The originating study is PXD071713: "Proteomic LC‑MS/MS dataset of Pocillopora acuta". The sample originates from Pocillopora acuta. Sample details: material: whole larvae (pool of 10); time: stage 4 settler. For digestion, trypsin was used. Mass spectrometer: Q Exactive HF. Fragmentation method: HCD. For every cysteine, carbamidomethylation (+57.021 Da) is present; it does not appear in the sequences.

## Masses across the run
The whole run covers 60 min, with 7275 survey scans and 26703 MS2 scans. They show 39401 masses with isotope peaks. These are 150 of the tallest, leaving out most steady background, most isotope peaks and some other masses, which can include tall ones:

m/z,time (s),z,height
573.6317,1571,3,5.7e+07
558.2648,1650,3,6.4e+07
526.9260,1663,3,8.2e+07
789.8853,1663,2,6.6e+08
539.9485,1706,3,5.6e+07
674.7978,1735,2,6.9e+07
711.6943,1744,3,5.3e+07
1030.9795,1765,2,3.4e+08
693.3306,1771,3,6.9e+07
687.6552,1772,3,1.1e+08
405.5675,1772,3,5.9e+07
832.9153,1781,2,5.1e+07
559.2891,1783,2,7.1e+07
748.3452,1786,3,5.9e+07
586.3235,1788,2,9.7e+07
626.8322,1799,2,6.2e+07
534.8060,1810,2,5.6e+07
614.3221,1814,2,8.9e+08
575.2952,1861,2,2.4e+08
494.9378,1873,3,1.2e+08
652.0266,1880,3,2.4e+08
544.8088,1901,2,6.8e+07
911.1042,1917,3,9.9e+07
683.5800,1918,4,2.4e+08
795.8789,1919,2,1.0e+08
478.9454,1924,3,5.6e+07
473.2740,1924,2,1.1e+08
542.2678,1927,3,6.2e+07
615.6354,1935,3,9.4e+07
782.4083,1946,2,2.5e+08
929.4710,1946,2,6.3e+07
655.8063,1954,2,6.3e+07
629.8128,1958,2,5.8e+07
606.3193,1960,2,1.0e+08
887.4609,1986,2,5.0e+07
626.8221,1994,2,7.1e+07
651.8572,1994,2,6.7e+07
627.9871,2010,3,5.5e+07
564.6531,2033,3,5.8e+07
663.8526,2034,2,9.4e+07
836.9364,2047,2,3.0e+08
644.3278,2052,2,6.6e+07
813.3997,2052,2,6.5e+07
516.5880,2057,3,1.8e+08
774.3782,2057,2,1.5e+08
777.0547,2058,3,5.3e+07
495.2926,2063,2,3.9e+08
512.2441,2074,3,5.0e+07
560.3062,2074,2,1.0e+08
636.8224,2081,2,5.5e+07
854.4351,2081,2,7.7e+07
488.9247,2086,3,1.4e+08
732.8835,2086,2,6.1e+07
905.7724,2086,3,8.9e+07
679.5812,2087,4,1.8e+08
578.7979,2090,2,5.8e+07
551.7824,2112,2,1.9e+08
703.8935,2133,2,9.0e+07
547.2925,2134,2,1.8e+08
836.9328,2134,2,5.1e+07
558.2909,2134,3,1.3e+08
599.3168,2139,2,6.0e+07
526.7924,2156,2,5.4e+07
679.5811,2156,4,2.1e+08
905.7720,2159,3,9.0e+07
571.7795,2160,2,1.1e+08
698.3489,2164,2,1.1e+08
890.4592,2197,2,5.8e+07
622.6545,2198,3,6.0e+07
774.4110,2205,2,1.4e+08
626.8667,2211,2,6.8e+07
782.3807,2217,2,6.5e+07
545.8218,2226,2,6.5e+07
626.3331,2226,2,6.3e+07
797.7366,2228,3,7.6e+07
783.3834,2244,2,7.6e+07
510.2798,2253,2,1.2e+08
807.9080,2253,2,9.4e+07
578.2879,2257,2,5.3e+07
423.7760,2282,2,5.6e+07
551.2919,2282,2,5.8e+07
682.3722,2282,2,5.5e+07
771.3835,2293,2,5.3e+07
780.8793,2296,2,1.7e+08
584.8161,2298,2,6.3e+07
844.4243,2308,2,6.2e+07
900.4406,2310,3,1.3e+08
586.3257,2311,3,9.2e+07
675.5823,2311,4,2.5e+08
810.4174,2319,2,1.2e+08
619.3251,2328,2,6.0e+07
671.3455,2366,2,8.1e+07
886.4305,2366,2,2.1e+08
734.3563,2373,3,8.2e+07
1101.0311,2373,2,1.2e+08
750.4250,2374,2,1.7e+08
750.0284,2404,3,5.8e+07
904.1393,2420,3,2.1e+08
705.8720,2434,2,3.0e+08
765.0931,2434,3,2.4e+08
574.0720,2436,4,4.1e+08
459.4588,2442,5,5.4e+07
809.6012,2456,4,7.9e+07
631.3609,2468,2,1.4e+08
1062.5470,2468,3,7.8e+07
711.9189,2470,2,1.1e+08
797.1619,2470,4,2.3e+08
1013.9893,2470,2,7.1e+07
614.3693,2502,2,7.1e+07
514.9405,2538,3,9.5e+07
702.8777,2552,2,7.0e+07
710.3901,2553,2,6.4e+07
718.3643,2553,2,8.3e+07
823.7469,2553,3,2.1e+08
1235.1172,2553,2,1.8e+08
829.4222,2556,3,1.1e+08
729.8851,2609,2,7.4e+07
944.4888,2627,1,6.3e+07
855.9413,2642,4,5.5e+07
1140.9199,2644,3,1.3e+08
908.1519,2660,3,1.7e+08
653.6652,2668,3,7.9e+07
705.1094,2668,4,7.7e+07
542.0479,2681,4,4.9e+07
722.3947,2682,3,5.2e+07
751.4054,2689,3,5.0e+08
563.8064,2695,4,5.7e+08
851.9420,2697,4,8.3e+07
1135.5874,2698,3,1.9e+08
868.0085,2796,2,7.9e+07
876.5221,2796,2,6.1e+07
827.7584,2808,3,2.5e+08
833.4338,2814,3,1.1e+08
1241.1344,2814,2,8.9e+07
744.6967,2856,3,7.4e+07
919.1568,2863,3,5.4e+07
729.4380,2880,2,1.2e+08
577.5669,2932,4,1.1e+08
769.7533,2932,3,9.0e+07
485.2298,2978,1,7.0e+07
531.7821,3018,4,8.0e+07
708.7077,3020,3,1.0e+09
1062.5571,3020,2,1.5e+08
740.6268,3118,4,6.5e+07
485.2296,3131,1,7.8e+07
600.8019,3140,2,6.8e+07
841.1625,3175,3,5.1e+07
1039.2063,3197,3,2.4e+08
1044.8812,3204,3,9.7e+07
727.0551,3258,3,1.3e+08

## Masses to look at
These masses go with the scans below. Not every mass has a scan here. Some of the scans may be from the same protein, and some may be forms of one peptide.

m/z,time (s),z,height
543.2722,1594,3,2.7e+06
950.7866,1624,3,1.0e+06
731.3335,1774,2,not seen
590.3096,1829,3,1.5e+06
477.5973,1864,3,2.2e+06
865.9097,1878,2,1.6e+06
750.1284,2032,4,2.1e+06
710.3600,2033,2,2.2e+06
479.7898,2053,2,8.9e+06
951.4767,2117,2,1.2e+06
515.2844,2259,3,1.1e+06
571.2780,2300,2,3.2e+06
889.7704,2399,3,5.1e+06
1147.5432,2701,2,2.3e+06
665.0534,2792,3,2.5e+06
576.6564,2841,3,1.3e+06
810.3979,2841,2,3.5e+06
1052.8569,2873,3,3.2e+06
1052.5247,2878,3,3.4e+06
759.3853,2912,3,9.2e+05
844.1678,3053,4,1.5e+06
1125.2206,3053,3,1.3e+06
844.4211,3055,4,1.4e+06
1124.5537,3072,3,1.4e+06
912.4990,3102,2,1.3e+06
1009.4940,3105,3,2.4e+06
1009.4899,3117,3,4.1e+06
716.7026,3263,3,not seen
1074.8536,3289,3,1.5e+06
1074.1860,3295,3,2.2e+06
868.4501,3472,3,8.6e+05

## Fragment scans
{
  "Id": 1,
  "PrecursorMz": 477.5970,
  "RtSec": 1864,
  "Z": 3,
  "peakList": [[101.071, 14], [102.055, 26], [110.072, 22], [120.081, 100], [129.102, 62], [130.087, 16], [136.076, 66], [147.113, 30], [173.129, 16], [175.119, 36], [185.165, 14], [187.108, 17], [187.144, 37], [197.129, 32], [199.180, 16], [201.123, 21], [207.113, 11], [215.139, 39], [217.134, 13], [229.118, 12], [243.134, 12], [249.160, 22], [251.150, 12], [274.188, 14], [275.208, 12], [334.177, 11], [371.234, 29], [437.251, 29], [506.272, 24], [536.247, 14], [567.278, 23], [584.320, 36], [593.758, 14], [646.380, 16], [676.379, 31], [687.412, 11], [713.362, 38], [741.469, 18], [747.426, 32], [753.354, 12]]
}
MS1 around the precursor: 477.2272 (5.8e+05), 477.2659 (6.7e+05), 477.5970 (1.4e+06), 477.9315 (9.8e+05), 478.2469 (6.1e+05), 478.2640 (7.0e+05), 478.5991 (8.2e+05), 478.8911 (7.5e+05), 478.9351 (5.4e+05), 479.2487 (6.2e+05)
Peak labels: 101.071 a1, 102.055 imm(E), 129.102 y1-H2O, 130.087 y1-NH3, 147.113 y1, 275.208 y2, 567.278 b5-H2O, 646.380 y5, 747.426 y6
Interpretation: QDILDVTEEIKK, probability 0.90
Source protein: Coatomer subunit beta (pdam_00020420, A0A3M6TM54, Pocillopora damicornis)

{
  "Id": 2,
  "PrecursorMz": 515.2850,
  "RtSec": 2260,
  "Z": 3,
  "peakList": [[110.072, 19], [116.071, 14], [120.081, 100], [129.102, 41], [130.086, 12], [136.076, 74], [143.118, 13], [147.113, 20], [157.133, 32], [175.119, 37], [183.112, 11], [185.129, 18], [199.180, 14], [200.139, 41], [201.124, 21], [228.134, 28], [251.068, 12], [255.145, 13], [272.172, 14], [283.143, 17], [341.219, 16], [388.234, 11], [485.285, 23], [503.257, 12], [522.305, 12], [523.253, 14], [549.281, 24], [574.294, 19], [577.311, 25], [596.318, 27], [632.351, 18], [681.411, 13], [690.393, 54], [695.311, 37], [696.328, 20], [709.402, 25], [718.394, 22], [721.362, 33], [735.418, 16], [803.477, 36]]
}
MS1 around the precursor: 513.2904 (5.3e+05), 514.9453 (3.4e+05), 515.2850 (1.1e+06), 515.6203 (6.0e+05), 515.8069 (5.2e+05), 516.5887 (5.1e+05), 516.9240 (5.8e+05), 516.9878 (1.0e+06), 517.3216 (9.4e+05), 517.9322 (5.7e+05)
Peak labels: 120.081 imm(F), 175.119 y1, 341.219 internal-INL, 388.234 y3, 485.285 b8++, 503.257 y4, 574.294 y5, 596.318 b5, 681.411 a6, 709.402 b6, 721.362 y6
Interpretation: DRPINLLFADVNR isolated at M+1, probability 0.90

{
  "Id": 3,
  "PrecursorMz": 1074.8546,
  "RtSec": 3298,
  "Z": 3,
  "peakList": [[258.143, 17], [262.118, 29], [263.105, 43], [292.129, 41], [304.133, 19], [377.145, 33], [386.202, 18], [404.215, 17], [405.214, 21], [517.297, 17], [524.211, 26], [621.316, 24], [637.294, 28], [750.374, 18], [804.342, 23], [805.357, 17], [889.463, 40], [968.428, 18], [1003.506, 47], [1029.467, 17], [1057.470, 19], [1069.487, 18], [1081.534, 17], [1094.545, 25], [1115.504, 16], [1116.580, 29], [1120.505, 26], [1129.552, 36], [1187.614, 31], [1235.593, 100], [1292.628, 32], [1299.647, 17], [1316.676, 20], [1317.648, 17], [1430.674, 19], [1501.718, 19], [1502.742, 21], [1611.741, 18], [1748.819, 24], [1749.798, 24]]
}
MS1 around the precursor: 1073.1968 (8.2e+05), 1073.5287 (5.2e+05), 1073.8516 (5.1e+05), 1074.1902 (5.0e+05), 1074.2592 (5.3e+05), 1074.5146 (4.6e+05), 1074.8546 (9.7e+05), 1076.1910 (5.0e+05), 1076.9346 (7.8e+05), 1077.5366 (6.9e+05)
Peak labels: 262.118 b2, 377.145 b3, 524.211 b4, 621.316 y5, 637.294 b5, 750.374 b6, 1129.552 y19++, 1235.593 y21++, 1611.741 y13, 1748.819 y14
Interpretation: NFDFLIPDAPELVHTFLEQEQDASCKR isolated at M+3, probability 0.90
Source protein: Coatomer subunit beta (pdam_00020420, A0A3M6TM54, Pocillopora damicornis)
Probably mixed in: GYALVEYETFKEAEAAMEALNGSDLLEQK (3+), giving 292.129 b3, 404.215 y3, 405.214 b4, 517.297 y4, 889.463 y8, 1003.506 y9, 1116.580 y10, 1430.674 b12, 1501.718 b13

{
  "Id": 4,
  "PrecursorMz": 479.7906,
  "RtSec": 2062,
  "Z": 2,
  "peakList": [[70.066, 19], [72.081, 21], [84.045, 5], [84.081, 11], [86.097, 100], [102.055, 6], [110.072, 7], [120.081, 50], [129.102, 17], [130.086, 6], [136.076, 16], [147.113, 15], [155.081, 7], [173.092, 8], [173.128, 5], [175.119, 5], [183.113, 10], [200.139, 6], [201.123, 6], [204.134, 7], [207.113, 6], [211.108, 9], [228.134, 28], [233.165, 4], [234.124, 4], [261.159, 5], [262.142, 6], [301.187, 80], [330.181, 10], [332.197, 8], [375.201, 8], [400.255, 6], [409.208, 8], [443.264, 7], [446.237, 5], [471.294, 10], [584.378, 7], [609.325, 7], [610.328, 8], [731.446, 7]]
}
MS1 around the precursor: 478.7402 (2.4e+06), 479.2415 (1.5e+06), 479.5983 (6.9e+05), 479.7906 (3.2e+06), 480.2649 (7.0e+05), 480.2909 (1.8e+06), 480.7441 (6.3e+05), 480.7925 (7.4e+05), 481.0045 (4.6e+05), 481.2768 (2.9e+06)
Peak labels: 70.066 imm(P), 72.081 imm(V), 84.081 imm(K-NH3), 86.097 imm(L/I), 120.081 imm(F), 129.102 y1-H2O, 130.086 y1-NH3, 147.113 y1, 155.081 internal-PG, 200.139 a2, 204.134 y2, 211.108 b2-NH3, 228.134 b2, 233.165 internal-FL-CO, 261.159 internal-FL, 301.187 y3, 332.197 internal-FLA, 375.201 b3, 400.255 y4, 446.237 internal-NFLA, 471.294 y5, 584.378 y6, 731.446 y7
Interpretation: LNFLAVPGK, probability 0.99
Source protein: Uncharacterized protein (pdam_00010603, A0A3M6TW66, Pocillopora damicornis)

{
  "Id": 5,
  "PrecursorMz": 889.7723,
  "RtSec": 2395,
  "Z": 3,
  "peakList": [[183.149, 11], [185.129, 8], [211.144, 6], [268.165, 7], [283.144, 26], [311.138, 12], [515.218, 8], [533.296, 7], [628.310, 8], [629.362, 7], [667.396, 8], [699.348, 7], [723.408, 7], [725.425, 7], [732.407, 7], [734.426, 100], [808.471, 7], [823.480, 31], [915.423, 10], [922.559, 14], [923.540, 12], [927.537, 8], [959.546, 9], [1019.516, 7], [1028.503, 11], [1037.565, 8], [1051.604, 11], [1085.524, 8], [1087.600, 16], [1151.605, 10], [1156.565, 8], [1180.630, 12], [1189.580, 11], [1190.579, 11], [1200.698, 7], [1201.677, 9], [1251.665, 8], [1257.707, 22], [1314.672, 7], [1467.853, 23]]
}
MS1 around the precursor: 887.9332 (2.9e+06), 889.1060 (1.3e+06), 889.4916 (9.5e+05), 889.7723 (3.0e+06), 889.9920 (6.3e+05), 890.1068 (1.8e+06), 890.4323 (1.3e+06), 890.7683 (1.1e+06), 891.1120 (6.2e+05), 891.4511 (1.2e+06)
Peak labels: 515.218 b4, 628.310 b5, 667.396 y5, 699.348 b6, 823.480 y7, 915.423 b8, 922.559 y8, 1019.516 y19++, 1028.503 b9, 1051.604 y9, 1085.524 b10, 1156.565 b11, 1180.630 y10, 1189.580 b22++, 1251.665 y11
Interpretation: TFEHIASEIGAEEAEEVGVEHLLR isolated at M+2, probability 0.99
Source protein: 26S proteasome non-ATPase regulatory subunit 7 (pdam_00016317, A0A3M6UZ40, Pocillopora damicornis)

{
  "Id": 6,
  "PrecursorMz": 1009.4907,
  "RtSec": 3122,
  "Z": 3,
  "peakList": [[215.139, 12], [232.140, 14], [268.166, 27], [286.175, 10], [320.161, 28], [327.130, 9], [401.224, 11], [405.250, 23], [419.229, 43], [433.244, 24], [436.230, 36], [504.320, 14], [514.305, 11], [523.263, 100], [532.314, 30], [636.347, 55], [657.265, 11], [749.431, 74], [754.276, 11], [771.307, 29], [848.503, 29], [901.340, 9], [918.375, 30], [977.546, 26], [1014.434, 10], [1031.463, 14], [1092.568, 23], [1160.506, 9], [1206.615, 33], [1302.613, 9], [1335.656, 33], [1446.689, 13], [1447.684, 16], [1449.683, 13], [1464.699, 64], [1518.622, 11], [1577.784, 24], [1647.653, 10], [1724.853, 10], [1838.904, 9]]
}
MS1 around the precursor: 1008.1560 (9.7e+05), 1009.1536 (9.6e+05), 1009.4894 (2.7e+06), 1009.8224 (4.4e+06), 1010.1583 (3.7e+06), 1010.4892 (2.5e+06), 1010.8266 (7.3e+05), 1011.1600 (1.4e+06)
Peak labels: 215.139 b2, 232.140 y2, 268.166 b3-H2O, 286.175 b3, 320.161 internal-TAF, 327.130 internal-PND, 405.250 a4, 419.229 internal-TAFV, 433.244 b4, 436.230 y4, 504.320 a5, 514.305 b5-H2O, 523.263 y5, 532.314 b5, 636.347 y6, 657.265 internal-PNDGCL, 749.431 y7, 848.503 y8, 977.546 y9, 1092.568 y10, 1206.615 y11, 1302.613 b12, 1335.656 y12, 1446.689 y13-H2O, 1447.684 y13-NH3, 1449.683 b13, 1464.699 y13, 1577.784 y14, 1724.853 y15, 1838.904 y16
Interpretation: ITAFVPNDGCLNFIEENDEVLISGFGR, probability 0.99
Source protein: Small ribosomal subunit protein uS12 (pdam_00005522, A0A3M6TAC0, Pocillopora damicornis)

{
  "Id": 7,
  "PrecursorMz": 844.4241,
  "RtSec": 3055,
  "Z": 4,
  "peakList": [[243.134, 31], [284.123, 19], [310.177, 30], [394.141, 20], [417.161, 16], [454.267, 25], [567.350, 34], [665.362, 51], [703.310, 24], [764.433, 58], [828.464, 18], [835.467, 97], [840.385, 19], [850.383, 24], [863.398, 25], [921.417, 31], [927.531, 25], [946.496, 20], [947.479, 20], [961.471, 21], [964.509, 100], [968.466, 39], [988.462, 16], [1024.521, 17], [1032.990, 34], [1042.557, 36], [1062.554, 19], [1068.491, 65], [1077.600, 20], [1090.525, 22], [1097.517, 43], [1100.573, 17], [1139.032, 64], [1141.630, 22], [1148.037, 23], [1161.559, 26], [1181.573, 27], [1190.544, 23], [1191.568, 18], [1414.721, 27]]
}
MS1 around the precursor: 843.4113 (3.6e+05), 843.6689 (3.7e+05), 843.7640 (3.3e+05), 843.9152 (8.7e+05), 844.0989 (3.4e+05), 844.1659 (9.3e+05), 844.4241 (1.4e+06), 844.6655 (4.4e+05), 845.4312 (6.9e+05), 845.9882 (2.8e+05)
Peak labels: 243.134 internal-IE, 284.123 b3-H2O, 310.177 y2, 417.161 b4, 665.362 y5, 764.433 y6, 835.467 y7, 840.385 b7, 863.398 b15++, 946.496 y8-H2O, 947.479 y8-NH3, 964.509 y8, 968.466 b17++, 1032.990 b18++, 1077.600 y9, 1090.525 b9, 1097.517 b19++, 1139.032 b20-H2O++, 1148.037 b20++, 1161.559 b10
Interpretation: DSVDLFYLHAPDHNTPIEETLEAVNQLYK isolated at M+3, probability 0.99
Source protein: NADP-dependent oxidoreductase domain-containing protein (pdam_00006601, A0A3M6T8K7, Pocillopora damicornis)

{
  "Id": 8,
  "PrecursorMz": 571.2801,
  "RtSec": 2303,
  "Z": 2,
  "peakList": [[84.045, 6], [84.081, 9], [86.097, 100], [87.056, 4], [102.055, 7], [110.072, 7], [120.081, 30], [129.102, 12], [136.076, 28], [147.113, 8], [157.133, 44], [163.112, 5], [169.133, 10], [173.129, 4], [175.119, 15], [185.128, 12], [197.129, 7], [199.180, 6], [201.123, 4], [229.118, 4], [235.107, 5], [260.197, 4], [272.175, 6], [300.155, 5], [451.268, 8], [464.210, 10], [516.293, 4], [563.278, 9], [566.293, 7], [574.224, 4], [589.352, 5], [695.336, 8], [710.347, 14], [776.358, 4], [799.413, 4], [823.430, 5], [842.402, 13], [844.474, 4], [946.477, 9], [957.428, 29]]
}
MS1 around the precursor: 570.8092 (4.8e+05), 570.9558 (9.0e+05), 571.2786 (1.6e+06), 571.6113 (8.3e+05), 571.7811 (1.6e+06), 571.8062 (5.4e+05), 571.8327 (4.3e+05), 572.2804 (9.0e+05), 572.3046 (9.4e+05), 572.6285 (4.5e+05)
Peak labels: 84.045 imm(E-H2O), 86.097 imm(L/I), 102.055 imm(E), 120.081 imm(F), 136.076 imm(Y), 157.133 a2, 175.119 y1, 185.128 b2, 201.123 internal-ID-CO, 229.118 internal-ID, 300.155 b3, 451.268 y3, 566.293 y4, 695.336 y5, 842.402 y6, 957.428 y7
Interpretation: AIDFEDYLR, probability 0.99
Source protein: Fibrinogen C-terminal domain-containing protein (pdam_00007274, A0A3M6UNX6, Pocillopora damicornis)

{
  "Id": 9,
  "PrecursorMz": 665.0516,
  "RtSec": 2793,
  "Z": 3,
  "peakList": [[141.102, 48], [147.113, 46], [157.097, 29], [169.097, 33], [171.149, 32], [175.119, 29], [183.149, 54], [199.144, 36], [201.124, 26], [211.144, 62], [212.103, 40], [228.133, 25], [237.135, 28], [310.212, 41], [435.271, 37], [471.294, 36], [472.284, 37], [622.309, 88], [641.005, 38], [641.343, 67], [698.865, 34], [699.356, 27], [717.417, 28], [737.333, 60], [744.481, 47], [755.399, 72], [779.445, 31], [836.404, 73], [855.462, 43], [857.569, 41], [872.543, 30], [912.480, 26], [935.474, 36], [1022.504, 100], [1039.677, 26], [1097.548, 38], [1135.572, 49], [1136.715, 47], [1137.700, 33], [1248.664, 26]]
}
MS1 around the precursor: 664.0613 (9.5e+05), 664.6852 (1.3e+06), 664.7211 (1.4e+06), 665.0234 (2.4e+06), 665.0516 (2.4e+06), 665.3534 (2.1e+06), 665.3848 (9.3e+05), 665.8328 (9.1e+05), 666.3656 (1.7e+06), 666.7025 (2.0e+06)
Peak labels: 171.149 a2, 175.119 y1, 183.149 internal-PI-CO, 199.144 b2, 201.124 internal-LS, 211.144 internal-PI, 237.135 internal-VH, 310.212 internal-PIV, 435.271 b4, 622.309 y4, 737.333 y5, 744.481 b7, 779.445 y13++, 836.404 y6, 857.569 b8, 935.474 y7, 1022.504 y8, 1039.677 b10-H2O, 1135.572 y9, 1248.664 y10
Interpretation: VVVHPIVLLSVVDHFYR isolated at M+1, probability 0.99
Source protein: 26S proteasome non-ATPase regulatory subunit 7 (pdam_00016317, A0A3M6UZ40, Pocillopora damicornis)

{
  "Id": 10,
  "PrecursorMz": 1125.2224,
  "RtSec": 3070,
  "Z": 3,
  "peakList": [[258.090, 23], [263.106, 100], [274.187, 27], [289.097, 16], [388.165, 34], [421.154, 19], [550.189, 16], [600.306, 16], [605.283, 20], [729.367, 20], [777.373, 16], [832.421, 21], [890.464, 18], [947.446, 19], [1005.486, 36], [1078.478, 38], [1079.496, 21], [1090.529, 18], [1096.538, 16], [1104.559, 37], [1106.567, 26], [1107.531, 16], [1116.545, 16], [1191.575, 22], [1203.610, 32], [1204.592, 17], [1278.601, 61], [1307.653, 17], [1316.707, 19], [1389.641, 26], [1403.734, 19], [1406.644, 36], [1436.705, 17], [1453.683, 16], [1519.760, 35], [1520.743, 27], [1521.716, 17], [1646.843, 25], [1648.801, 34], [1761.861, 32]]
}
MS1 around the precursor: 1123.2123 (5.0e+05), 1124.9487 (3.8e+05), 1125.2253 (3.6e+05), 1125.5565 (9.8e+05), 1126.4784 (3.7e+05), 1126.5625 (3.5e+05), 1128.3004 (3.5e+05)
Peak labels: no ion series assigned
Interpretation: no peptide assigned

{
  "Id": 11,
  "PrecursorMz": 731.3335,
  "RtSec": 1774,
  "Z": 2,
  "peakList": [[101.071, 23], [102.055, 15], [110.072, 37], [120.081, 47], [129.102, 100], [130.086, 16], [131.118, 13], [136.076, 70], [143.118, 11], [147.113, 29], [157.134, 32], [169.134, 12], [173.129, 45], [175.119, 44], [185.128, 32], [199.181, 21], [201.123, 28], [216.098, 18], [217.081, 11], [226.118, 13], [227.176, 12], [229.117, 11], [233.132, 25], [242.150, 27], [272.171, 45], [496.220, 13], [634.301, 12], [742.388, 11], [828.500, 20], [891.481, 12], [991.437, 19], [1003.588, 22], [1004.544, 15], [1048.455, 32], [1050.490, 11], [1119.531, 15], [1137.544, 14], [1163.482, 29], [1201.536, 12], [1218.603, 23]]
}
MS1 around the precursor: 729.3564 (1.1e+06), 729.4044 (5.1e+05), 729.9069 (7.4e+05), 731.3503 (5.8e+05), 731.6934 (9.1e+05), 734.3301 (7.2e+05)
Peak labels: 102.055 imm(E), 136.076 imm(Y), 175.119 y1, 233.132 a2, 634.301 y5, 1201.536 y10
Interpretation: M[Oxidation]ISGM[Oxidation]YLGELCR, probability 0.25
Source protein: hexokinase (pdam_00002118, A0A3M6U1H0, Pocillopora damicornis), if the peptide is right

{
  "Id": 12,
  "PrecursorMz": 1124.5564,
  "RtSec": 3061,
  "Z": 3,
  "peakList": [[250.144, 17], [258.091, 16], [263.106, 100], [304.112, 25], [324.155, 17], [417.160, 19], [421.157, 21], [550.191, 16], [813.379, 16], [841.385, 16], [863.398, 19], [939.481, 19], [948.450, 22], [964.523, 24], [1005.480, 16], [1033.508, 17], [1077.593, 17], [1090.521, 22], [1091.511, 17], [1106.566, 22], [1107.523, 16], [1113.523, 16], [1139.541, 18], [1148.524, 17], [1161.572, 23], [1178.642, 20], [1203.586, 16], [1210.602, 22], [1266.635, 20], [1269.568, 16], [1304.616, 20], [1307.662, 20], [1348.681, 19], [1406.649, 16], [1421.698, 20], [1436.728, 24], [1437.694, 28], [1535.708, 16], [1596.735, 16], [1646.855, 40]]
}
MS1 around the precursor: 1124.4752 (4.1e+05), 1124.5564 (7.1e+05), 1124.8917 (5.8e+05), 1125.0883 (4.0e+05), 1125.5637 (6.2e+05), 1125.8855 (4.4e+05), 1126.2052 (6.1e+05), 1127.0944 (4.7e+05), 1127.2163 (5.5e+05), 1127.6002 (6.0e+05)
Peak labels: 417.160 b4, 863.398 b15++, 964.523 y8, 1077.593 y9, 1090.521 b9, 1139.541 b20-NH3++, 1161.572 b10, 1178.642 y10, 1266.635 y22++, 1304.616 b23++, 1307.662 y11, 1421.698 y24++, 1436.728 y12, 1646.855 y14
Interpretation: DSVDLFYLHAPDHNTPIEETLEAVNQLYK, probability 0.90
Source protein: NADP-dependent oxidoreductase domain-containing protein (pdam_00006601, A0A3M6T8K7, Pocillopora damicornis)

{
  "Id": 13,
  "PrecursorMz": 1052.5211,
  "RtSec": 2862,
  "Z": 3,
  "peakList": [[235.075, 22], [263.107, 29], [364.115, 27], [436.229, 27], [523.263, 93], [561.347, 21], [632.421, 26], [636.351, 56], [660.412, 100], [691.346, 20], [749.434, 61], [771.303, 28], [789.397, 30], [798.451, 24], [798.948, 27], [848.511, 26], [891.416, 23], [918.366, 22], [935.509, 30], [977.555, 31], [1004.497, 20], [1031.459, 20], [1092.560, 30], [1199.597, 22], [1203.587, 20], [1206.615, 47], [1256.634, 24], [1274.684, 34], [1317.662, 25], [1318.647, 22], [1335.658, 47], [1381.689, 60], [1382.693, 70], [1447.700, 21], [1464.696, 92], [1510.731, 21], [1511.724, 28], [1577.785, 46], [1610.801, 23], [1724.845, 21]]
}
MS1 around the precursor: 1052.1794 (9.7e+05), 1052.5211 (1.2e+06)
Peak labels: 436.229 y4, 523.263 y5, 561.347 b5, 636.351 y6, 660.412 b6, 749.434 y7, 789.397 b14++, 848.511 y8, 977.555 y9, 1092.560 y10, 1203.587 b11, 1206.615 y11, 1317.662 y12-H2O, 1318.647 y12-NH3, 1335.658 y12, 1464.696 y13, 1577.785 b14, 1724.845 y15
Interpretation: KITAFVPNDGCLNFIEENDEVLISGFGR isolated at M+1, probability 0.90; or KITAFVPNDGCLN[Deamidated]FIEENDEVLISGFGR, probability 0.05
The extra dalton could be deamidation or an isotope peak.
Source protein: Small ribosomal subunit protein uS12 (pdam_00005522, A0A3M6TAC0, Pocillopora damicornis)

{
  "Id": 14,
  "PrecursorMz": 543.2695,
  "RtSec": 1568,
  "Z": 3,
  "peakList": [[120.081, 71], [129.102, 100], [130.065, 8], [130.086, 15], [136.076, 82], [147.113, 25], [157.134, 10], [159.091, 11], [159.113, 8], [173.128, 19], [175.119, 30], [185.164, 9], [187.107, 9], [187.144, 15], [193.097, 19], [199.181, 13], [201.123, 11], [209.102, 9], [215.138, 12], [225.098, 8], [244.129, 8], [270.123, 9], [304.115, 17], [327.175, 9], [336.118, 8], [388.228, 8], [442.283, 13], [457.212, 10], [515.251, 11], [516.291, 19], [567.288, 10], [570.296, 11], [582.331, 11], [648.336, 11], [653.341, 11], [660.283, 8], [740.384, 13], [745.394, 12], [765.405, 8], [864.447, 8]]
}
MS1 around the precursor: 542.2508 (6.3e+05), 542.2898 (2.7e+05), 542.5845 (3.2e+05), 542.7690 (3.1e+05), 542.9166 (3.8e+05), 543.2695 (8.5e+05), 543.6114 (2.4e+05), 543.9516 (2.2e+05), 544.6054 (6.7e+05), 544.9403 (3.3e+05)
Peak labels: no ion series assigned
Interpretation: none found

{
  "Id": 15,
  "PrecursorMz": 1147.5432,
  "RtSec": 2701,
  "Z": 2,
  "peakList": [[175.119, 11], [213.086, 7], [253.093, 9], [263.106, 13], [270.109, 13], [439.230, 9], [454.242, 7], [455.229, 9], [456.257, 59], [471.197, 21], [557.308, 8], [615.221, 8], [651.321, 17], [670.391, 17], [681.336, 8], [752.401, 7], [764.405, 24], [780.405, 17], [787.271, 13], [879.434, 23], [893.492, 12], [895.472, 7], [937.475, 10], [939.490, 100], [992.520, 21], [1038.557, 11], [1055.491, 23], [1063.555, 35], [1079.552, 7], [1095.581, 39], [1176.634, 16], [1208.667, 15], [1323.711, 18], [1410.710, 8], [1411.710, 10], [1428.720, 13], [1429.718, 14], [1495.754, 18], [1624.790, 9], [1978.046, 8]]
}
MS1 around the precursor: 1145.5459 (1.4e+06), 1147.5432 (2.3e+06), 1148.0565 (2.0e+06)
Peak labels: 175.119 y1, 270.109 internal-PDG, 651.321 y6, 764.405 y7, 879.434 y8, 992.520 y9, 1055.491 y20++, 1063.555 y10, 1176.634 y11, 1323.711 y12, 1495.754 y14, 1624.790 y15
Interpretation: AIPDGSEEGDFLALDLGGTNFR, probability 0.90
Source protein: hexokinase (pdam_00002118, A0A3M6U1H0, Pocillopora damicornis)

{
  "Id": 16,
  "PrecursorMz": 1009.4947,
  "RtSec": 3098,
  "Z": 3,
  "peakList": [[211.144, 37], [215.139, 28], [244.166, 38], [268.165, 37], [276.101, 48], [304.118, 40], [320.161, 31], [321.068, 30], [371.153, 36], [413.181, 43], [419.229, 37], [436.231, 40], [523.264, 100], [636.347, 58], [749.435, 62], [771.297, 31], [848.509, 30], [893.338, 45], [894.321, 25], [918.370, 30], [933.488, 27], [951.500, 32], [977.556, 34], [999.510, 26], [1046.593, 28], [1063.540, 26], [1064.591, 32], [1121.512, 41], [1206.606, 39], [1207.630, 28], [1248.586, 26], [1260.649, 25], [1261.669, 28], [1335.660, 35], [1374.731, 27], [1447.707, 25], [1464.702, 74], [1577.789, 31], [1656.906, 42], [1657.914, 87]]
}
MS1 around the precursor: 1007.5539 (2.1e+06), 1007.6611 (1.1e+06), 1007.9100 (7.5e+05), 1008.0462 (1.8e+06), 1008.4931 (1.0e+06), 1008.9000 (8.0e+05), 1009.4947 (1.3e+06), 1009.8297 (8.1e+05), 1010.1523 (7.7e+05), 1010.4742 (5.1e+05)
Same precursor as scan 6 and at about the same time. Recurring here: scan 6's y6, y7, y8, y9, y11, y12, y13 and y14.
Peak labels: 215.139 b2, 268.165 b3-H2O, 320.161 internal-TAF, 419.229 internal-TAFV, 436.231 y4, 523.264 y5, 636.347 y6, 749.435 y7, 848.509 y8, 977.556 y9, 1206.606 y11, 1335.660 y12, 1464.702 y13, 1577.789 y14
Interpretation: ITAFVPNDGCLNFIEENDEVLISGFGR, probability 0.90
Source protein: Small ribosomal subunit protein uS12 (pdam_00005522, A0A3M6TAC0, Pocillopora damicornis)

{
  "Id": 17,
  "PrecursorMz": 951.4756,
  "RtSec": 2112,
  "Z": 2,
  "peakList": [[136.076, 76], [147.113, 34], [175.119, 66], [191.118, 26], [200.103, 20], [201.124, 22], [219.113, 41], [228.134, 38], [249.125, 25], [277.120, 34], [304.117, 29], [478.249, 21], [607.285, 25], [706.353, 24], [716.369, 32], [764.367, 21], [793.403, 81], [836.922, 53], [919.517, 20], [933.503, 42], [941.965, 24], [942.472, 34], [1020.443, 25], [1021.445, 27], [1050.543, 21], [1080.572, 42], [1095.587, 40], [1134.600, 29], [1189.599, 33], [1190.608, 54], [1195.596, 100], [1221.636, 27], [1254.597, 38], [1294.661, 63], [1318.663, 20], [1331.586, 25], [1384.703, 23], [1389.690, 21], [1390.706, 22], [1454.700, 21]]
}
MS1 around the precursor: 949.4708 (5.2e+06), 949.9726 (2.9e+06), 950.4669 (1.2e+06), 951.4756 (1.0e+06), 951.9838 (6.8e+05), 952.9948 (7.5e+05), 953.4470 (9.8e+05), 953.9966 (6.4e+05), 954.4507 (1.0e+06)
Peak labels: 147.113 y1, 249.125 a2, 277.120 b2, 478.249 y4, 919.517 y9, 942.472 prec-H2O++, 1134.600 y12, 1221.636 y13
Interpretation: EFISGFSGSAGTAIVTETK, probability 0.85
Source protein: Xaa-Pro aminopeptidase 1 (PMEA_00030227, A0AAU9XWM4, Pocillopora meandrina)

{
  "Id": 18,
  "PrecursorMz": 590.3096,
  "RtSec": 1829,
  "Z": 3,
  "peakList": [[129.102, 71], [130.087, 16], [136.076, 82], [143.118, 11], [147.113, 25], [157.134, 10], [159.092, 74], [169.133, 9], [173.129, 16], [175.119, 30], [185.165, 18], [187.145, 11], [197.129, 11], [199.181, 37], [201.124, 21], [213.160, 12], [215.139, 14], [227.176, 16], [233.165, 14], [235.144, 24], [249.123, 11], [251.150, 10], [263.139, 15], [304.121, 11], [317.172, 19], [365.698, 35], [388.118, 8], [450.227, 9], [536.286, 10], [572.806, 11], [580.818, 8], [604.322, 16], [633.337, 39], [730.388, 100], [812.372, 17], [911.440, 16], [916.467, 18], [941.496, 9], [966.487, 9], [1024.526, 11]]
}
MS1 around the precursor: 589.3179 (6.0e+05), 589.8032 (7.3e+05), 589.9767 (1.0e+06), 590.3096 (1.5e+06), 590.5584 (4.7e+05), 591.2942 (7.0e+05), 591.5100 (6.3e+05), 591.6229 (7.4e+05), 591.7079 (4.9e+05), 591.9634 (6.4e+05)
Peak labels: 129.102 y1-H2O, 130.087 y1-NH3, 136.076 imm(Y), 147.113 y1, 199.181 a2, 227.176 b2, 812.372 y6, 911.440 y7, 1024.526 y8
Interpretation: LLQEM[Oxidation]ILVCDAYRK isolated at M+1, probability 0.90
Source protein: Coatomer subunit beta (pdam_00020420, A0A3M6TM54, Pocillopora damicornis)

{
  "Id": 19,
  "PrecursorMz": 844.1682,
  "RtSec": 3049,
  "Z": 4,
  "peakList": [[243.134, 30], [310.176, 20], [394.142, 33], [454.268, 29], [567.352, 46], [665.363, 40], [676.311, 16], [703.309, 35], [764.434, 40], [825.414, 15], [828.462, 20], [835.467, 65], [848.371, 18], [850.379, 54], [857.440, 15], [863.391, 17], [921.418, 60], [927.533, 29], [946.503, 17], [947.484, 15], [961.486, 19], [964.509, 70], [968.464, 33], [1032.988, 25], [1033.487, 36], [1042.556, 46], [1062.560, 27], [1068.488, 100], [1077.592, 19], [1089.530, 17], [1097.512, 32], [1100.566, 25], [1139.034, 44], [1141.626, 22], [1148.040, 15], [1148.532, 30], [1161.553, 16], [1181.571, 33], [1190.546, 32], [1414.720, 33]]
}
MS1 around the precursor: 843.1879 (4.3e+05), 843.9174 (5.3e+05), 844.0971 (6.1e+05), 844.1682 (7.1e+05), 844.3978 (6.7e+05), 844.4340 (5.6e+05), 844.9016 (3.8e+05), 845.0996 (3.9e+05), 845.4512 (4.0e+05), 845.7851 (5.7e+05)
Peak labels: 310.176 y2, 665.363 y5, 764.434 y6, 835.467 y7, 863.391 b15++, 946.503 y8-H2O, 947.484 y8-NH3, 964.509 y8, 968.464 b17++, 1032.988 b18++, 1033.487 b18++ 13C, 1077.592 y9, 1097.512 b19++, 1139.034 b20-H2O++, 1148.040 b20++, 1148.532 b20++ 13C, 1161.553 b10
Interpretation: DSVDLFYLHAPDHNTPIEETLEAVNQLYK isolated at M+2, probability 0.90
Source protein: NADP-dependent oxidoreductase domain-containing protein (pdam_00006601, A0A3M6T8K7, Pocillopora damicornis)

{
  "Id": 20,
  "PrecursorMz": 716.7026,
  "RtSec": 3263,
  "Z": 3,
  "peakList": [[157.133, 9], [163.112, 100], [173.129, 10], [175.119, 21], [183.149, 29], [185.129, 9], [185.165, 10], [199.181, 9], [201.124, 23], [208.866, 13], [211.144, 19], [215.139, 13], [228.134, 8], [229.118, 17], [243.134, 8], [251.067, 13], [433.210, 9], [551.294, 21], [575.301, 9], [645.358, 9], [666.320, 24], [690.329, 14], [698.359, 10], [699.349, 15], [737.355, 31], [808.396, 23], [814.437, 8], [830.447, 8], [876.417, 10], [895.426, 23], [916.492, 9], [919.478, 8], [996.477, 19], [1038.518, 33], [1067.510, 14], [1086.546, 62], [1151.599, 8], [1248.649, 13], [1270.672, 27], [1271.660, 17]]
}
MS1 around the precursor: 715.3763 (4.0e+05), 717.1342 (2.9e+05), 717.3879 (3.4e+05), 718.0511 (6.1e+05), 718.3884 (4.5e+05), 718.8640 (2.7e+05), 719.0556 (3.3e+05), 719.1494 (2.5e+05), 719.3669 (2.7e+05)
Peak labels: 175.119 y1, 201.124 a2, 229.118 b2, 433.210 internal-DLGF, 551.294 y4, 645.358 b6, 666.320 y5, 737.355 y6, 808.396 y7, 895.426 y8, 996.477 y9, 1067.510 y10
Interpretation: IDLGFVISAYATSAADTFQR isolated at M+2, probability 0.99
Source protein: Agrin (pdam_00018672, A0A3M6UMQ2, Pocillopora damicornis)

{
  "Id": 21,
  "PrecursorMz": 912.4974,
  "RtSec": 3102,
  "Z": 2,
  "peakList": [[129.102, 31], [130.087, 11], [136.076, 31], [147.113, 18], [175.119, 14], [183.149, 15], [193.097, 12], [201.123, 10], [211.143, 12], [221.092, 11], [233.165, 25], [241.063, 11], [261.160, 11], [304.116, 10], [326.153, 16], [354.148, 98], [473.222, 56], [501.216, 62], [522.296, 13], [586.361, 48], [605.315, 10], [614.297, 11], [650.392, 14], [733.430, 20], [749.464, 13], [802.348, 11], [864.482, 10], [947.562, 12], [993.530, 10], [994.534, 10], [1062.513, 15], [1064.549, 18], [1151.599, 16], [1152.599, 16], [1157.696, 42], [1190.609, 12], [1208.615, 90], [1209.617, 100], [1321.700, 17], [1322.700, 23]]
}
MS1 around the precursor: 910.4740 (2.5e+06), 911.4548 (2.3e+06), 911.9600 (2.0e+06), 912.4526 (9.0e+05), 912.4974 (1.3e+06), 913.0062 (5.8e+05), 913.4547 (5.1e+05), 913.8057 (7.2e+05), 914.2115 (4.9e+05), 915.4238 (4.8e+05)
Peak labels: 129.102 y1-H2O, 130.087 y1-NH3, 136.076 imm(Y), 147.113 y1, 193.097 a2, 221.092 b2, 586.361 y5, 733.430 y6, 947.562 y8, 1157.696 y10
Interpretation: GYLGFEPITLFPIQTK, probability 0.90
Source protein: Xaa-Pro aminopeptidase 1 (PMEA_00030227, A0AAU9XWM4, Pocillopora meandrina)

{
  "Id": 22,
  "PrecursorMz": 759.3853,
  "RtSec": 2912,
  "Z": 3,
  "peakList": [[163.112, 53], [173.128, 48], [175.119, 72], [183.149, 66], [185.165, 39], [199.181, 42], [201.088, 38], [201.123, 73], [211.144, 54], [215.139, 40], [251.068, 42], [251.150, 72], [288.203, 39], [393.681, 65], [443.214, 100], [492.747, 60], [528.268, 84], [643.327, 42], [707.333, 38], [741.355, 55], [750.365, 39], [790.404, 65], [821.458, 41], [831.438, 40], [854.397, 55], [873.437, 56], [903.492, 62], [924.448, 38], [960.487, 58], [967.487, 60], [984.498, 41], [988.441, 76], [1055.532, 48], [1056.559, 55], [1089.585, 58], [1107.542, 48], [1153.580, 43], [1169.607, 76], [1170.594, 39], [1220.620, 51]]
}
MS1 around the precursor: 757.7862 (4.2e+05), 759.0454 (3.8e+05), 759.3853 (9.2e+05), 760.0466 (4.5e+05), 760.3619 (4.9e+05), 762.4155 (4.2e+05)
Peak labels: 393.681 b7++, 443.214 b8++, 492.747 b9++, 528.268 b10++, 831.438 y7, 960.487 y8, 984.498 b9, 1055.532 b10, 1107.542 y9, 1220.620 y10
Interpretation: HGPIHEDVVALFEEAWGQIK isolated at M+1, probability 0.90
Source protein: NADP-dependent oxidoreductase domain-containing protein (pdam_00006601, A0A3M6T8K7, Pocillopora damicornis)

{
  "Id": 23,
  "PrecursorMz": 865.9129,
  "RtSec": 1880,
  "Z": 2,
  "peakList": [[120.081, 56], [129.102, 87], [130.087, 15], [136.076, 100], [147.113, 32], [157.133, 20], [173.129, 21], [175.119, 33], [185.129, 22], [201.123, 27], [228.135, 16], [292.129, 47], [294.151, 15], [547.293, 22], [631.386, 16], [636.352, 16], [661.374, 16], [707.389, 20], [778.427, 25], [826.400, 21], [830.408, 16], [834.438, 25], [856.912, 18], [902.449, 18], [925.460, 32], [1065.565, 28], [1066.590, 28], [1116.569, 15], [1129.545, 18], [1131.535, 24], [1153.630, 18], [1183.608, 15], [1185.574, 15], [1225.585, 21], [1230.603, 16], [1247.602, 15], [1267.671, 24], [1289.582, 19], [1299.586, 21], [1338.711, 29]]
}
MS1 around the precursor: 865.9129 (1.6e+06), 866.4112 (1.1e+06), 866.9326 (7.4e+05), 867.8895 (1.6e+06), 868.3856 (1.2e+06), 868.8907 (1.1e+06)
Peak labels: 120.081 imm(F), 136.076 imm(Y), 157.133 a2, 175.119 y1, 185.129 b2, 636.352 y5, 707.389 y6, 778.427 y7, 856.912 prec-H2O++, 925.460 y8, 1129.545 y10, 1225.585 y11-CH4SO, 1289.582 y11
Interpretation: ALAGECGFM[Oxidation]AANLYAR, probability 0.90
Source protein: Coatomer subunit beta (pdam_00020420, A0A3M6TM54, Pocillopora damicornis)

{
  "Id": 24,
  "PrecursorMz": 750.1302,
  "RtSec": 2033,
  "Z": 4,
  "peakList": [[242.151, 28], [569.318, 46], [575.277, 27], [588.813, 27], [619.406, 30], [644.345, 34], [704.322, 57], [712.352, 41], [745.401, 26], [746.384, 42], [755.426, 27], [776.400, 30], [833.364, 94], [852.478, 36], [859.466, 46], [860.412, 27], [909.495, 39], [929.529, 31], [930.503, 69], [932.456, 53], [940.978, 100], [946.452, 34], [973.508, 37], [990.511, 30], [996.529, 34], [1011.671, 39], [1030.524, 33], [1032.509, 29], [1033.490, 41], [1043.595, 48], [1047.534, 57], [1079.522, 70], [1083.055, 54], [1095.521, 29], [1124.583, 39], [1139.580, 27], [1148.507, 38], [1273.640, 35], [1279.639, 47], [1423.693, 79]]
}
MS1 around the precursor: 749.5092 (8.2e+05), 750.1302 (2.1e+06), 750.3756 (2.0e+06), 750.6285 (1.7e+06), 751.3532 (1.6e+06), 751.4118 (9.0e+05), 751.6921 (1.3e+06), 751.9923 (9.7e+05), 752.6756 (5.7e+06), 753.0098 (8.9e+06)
Peak labels: 569.318 y5, 712.352 y14++, 755.426 y7, 776.400 y15++, 852.478 y8, 909.495 y9, 932.456 y18-NH3++, 940.978 y18++, 990.511 y19++, 996.529 y10, 1047.534 y20++, 1083.055 y21++, 1124.583 y11, 1423.693 y14
Interpretation: SIFGEDALANVSIEKPSDQSGPSVTGHVR, probability 0.90
Source protein: Coatomer subunit beta (pdam_00020420, A0A3M6TM54, Pocillopora damicornis)

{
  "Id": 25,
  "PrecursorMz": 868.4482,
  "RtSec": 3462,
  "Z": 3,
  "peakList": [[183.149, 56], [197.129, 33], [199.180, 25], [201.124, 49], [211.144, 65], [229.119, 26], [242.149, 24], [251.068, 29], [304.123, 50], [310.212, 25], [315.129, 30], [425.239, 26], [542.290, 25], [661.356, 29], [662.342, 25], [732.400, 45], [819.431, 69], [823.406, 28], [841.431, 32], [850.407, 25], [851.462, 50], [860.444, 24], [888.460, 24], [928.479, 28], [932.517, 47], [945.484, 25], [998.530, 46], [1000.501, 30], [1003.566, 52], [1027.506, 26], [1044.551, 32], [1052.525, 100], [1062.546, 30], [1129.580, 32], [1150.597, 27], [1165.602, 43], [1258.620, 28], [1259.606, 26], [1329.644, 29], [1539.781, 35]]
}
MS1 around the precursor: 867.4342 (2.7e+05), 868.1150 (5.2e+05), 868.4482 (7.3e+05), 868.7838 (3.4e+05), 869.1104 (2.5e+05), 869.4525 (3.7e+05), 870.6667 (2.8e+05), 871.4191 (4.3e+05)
Peak labels: 201.124 b2, 310.212 internal-PVI, 425.239 internal-PLVD, 732.400 y7, 819.431 y8, 841.431 b8, 932.517 y9
Interpretation: VTDSEPVIPLVDMGFAISATAINSR, probability 0.90
Source protein: Agrin (pdam_00018672, A0A3M6UMQ2, Pocillopora damicornis)

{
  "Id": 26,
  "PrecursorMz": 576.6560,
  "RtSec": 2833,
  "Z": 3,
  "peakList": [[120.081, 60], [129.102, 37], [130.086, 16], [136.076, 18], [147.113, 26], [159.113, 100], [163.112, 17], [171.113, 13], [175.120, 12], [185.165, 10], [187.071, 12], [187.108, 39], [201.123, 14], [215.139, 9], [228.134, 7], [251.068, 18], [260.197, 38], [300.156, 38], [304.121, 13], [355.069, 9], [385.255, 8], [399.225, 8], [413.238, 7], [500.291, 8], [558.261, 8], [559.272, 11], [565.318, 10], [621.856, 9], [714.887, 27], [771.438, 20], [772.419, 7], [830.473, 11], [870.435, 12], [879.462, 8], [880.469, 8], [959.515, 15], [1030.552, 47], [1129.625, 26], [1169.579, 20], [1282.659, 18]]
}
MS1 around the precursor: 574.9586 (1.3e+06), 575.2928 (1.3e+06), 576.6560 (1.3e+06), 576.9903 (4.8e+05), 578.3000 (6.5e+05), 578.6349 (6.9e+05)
Peak labels: 129.102 y1-H2O, 130.086 y1-NH3, 147.113 y1, 159.113 a2, 171.113 internal-IG, 187.071 internal-GE, 187.108 b2, 260.197 y2, 300.156 internal-IGE, 399.225 internal-VIGE, 413.238 internal-IGEI, 565.318 y10++, 621.856 y11++, 714.887 y13++, 771.438 y14++, 830.473 y7, 880.469 b9-H2O, 959.515 y8, 1030.552 y9, 1129.625 y10
Interpretation: SVIGEIVAEADRLDIK, probability 0.99
Source protein: Eukaryotic translation initiation factor 5 (pdam_00006488, A0A3M6THQ2, Pocillopora damicornis)

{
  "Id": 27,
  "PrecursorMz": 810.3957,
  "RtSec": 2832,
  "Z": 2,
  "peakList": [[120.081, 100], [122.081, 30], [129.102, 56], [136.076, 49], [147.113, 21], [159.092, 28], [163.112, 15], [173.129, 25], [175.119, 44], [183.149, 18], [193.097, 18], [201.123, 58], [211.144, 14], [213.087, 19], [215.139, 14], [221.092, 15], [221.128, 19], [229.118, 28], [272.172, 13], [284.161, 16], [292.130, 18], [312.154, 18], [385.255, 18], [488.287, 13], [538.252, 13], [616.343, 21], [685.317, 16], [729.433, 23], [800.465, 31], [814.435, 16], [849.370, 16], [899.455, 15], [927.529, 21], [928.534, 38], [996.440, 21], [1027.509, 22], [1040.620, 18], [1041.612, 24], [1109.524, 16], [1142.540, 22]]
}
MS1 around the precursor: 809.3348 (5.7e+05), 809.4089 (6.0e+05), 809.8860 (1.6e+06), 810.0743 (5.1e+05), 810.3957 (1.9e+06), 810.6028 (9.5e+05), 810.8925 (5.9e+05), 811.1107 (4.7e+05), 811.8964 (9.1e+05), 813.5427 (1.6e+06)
Peak labels: 120.081 imm(F), 136.076 imm(Y), 175.119 y1, 849.370 y7, 996.440 y8, 1109.524 y9
Interpretation: YSFILFGDEPFER, probability 0.90
Source protein: Agrin (pdam_00018672, A0A3M6UMQ2, Pocillopora damicornis)

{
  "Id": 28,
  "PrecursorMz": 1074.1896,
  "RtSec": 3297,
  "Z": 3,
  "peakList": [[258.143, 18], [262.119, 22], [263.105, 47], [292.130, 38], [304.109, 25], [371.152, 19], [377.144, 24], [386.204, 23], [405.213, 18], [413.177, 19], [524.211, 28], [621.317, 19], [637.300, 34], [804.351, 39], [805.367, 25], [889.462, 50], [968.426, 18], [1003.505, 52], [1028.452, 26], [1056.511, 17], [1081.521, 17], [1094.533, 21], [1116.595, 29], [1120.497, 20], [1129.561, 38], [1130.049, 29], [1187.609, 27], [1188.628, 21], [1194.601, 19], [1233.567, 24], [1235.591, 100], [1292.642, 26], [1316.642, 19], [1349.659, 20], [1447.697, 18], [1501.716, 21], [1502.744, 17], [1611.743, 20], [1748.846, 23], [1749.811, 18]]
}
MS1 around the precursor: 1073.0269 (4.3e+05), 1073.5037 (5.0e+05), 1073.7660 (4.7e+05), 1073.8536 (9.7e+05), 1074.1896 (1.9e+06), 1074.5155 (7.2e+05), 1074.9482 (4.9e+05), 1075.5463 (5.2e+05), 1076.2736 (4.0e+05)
Peak labels: 262.119 b2, 377.144 b3, 524.211 b4, 621.317 y5, 637.300 b5, 1129.561 y19++, 1235.591 y21++, 1611.743 y13
Interpretation: NFDFLIPDAPELVHTFLEQEQDASCKR isolated at M+1, probability 0.90
Source protein: Coatomer subunit beta (pdam_00020420, A0A3M6TM54, Pocillopora damicornis)

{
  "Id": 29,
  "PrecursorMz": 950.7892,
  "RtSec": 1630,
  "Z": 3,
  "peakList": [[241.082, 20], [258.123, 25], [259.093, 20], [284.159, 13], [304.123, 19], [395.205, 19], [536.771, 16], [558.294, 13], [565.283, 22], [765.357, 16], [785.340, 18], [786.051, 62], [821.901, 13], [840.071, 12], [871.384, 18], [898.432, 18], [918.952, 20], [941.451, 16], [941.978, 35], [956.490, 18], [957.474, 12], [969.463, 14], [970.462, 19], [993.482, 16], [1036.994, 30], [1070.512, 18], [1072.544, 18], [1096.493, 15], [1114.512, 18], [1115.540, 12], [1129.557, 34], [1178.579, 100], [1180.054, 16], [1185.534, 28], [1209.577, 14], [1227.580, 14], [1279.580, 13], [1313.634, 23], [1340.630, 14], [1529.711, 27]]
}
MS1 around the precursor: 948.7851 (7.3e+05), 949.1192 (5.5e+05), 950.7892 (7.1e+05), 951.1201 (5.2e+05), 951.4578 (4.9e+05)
Peak labels: 1115.540 y10
Interpretation: YKLEYSEDGVTFHYYHEPGQSVAK isolated at M+3, probability 0.55
Source protein: Uncharacterized protein (pdam_00010603, A0A3M6TW66, Pocillopora damicornis), if the peptide is right

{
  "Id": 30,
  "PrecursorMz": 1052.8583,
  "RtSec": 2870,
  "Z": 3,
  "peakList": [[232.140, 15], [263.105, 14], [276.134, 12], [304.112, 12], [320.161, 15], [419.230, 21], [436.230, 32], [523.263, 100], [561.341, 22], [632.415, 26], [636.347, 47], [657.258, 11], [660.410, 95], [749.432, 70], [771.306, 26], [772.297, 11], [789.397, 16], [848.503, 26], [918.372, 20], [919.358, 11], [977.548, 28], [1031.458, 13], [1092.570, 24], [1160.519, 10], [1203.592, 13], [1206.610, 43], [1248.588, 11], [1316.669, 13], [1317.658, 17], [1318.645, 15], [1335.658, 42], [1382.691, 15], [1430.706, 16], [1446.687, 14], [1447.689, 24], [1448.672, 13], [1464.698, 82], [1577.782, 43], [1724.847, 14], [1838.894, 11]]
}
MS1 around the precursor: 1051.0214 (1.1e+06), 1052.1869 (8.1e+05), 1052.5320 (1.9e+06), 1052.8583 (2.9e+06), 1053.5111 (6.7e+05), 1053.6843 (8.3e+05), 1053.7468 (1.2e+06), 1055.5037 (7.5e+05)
Peak labels: 232.140 y2, 320.161 internal-TAF, 419.230 internal-TAFV, 436.230 y4, 523.263 y5, 561.341 b5, 632.415 a6, 636.347 y6, 660.410 b6, 749.432 y7, 789.397 b14++, 848.503 y8, 977.548 y9, 1092.570 y10, 1203.592 b11, 1206.610 y11, 1316.669 b12, 1335.658 y12, 1430.706 b13, 1446.687 y13-H2O, 1447.689 y13-H2O 13C, 1448.672 y26-NH3++, 1464.698 y13, 1577.782 b14, 1724.847 y15, 1838.894 y16
Interpretation: KITAFVPNDGCLNFIEENDEVLISGFGR isolated at M+2, probability 0.99
Source protein: Small ribosomal subunit protein uS12 (pdam_00005522, A0A3M6TAC0, Pocillopora damicornis)

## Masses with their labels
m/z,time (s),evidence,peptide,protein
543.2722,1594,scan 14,unlabelled,-
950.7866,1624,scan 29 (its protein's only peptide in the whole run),YKLEYSEDGVTFHYYHEPGQSVAK isolated at M+3 (uncertain),"Uncharacterized protein (A0A3M6TW66), if the peptide is right (rests on one peptide)"
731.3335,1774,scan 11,M[Oxidation]ISGM[Oxidation]YLGELCR (only a guess),"hexokinase (A0A3M6U1H0), if the peptide is right"
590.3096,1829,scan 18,LLQEM[Oxidation]ILVCDAYRK isolated at M+1,Coatomer subunit beta (A0A3M6TM54)
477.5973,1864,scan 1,QDILDVTEEIKK,Coatomer subunit beta (A0A3M6TM54)
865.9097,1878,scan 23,ALAGECGFM[Oxidation]AANLYAR,Coatomer subunit beta (A0A3M6TM54)
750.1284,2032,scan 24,SIFGEDALANVSIEKPSDQSGPSVTGHVR,Coatomer subunit beta (A0A3M6TM54)
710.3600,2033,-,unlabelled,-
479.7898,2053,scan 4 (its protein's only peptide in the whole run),LNFLAVPGK,Uncharacterized protein (A0A3M6TW66) (rests on one peptide)
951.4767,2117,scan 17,EFISGFSGSAGTAIVTETK,Xaa-Pro aminopeptidase 1 (A0AAU9XWM4)
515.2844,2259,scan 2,DRPINLLFADVNR isolated at M+1,-
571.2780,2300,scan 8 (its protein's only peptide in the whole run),AIDFEDYLR,Fibrinogen C-terminal domain-containing protein (A0A3M6UNX6) (rests on one peptide)
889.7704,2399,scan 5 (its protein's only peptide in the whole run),TFEHIASEIGAEEAEEVGVEHLLR isolated at M+2,26S proteasome non-ATPase regulatory subunit 7 (A0A3M6UZ40) (rests on one peptide)
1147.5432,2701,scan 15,AIPDGSEEGDFLALDLGGTNFR,hexokinase (A0A3M6U1H0)
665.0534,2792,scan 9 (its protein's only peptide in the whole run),VVVHPIVLLSVVDHFYR isolated at M+1,26S proteasome non-ATPase regulatory subunit 7 (A0A3M6UZ40) (rests on one peptide)
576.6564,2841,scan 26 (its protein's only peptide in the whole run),SVIGEIVAEADRLDIK,Eukaryotic translation initiation factor 5 (A0A3M6THQ2) (rests on one peptide)
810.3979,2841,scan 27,YSFILFGDEPFER,Agrin (A0A3M6UMQ2)
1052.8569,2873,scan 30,KITAFVPNDGCLNFIEENDEVLISGFGR isolated at M+2,Small ribosomal subunit protein uS12 (A0A3M6TAC0)
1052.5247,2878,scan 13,KITAFVPNDGCLNFIEENDEVLISGFGR isolated at M+1,Small ribosomal subunit protein uS12 (A0A3M6TAC0)
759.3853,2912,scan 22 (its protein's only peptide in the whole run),HGPIHEDVVALFEEAWGQIK isolated at M+1,NADP-dependent oxidoreductase domain-containing protein (A0A3M6T8K7) (rests on one peptide)
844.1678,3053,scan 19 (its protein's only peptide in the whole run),DSVDLFYLHAPDHNTPIEETLEAVNQLYK isolated at M+2,NADP-dependent oxidoreductase domain-containing protein (A0A3M6T8K7) (rests on one peptide)
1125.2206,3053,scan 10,unlabelled,-
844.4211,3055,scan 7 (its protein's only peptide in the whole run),DSVDLFYLHAPDHNTPIEETLEAVNQLYK isolated at M+3,NADP-dependent oxidoreductase domain-containing protein (A0A3M6T8K7) (rests on one peptide)
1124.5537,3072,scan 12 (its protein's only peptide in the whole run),DSVDLFYLHAPDHNTPIEETLEAVNQLYK,NADP-dependent oxidoreductase domain-containing protein (A0A3M6T8K7) (rests on one peptide)
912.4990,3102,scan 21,GYLGFEPITLFPIQTK,Xaa-Pro aminopeptidase 1 (A0AAU9XWM4)
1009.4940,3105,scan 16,ITAFVPNDGCLNFIEENDEVLISGFGR,Small ribosomal subunit protein uS12 (A0A3M6TAC0)
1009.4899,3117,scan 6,ITAFVPNDGCLNFIEENDEVLISGFGR,Small ribosomal subunit protein uS12 (A0A3M6TAC0)
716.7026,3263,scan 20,IDLGFVISAYATSAADTFQR isolated at M+2,Agrin (A0A3M6UMQ2)
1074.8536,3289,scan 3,NFDFLIPDAPELVHTFLEQEQDASCKR isolated at M+3,Coatomer subunit beta (A0A3M6TM54)
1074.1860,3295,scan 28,NFDFLIPDAPELVHTFLEQEQDASCKR isolated at M+1,Coatomer subunit beta (A0A3M6TM54)
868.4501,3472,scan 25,VTDSEPVIPLVDMGFAISATAINSR,Agrin (A0A3M6UMQ2)

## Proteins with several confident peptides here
- Scans 1, 3, 18, 23, 24 and 28: 5 peptides of Coatomer subunit beta (pdam_00020420, A0A3M6TM54, Pocillopora damicornis). These scans cover residues 94-107, 165-191, 398-409 and 817-861 of its 886 residues.
- Scans 5 and 9: 2 peptides of 26S proteasome non-ATPase regulatory subunit 7 (pdam_00016317, A0A3M6UZ40, Pocillopora damicornis). These scans cover residues 11-27 and 156-179 of its 329 residues.
- Scans 6, 13, 16 and 30: 2 peptides of Small ribosomal subunit protein uS12 (pdam_00005522, A0A3M6TAC0, Pocillopora damicornis). These scans cover residues 80-107 of its 143 residues.
- Scans 7, 12, 19 and 22: 2 peptides of NADP-dependent oxidoreductase domain-containing protein (pdam_00006601, A0A3M6T8K7, Pocillopora damicornis). These scans cover residues 100-128 and 301-320 of its 328 residues.
- Scans 17 and 21: 2 peptides of Xaa-Pro aminopeptidase 1 (PMEA_00030227, A0AAU9XWM4, Pocillopora meandrina). These scans cover residues 113-131 and 616-631 of its 681 residues.
- Scans 20, 25 and 27: 3 peptides of Agrin (pdam_00018672, A0A3M6UMQ2, Pocillopora damicornis). These scans cover residues 6698-6710, 8066-8085 and 8426-8450 of its 14486 residues.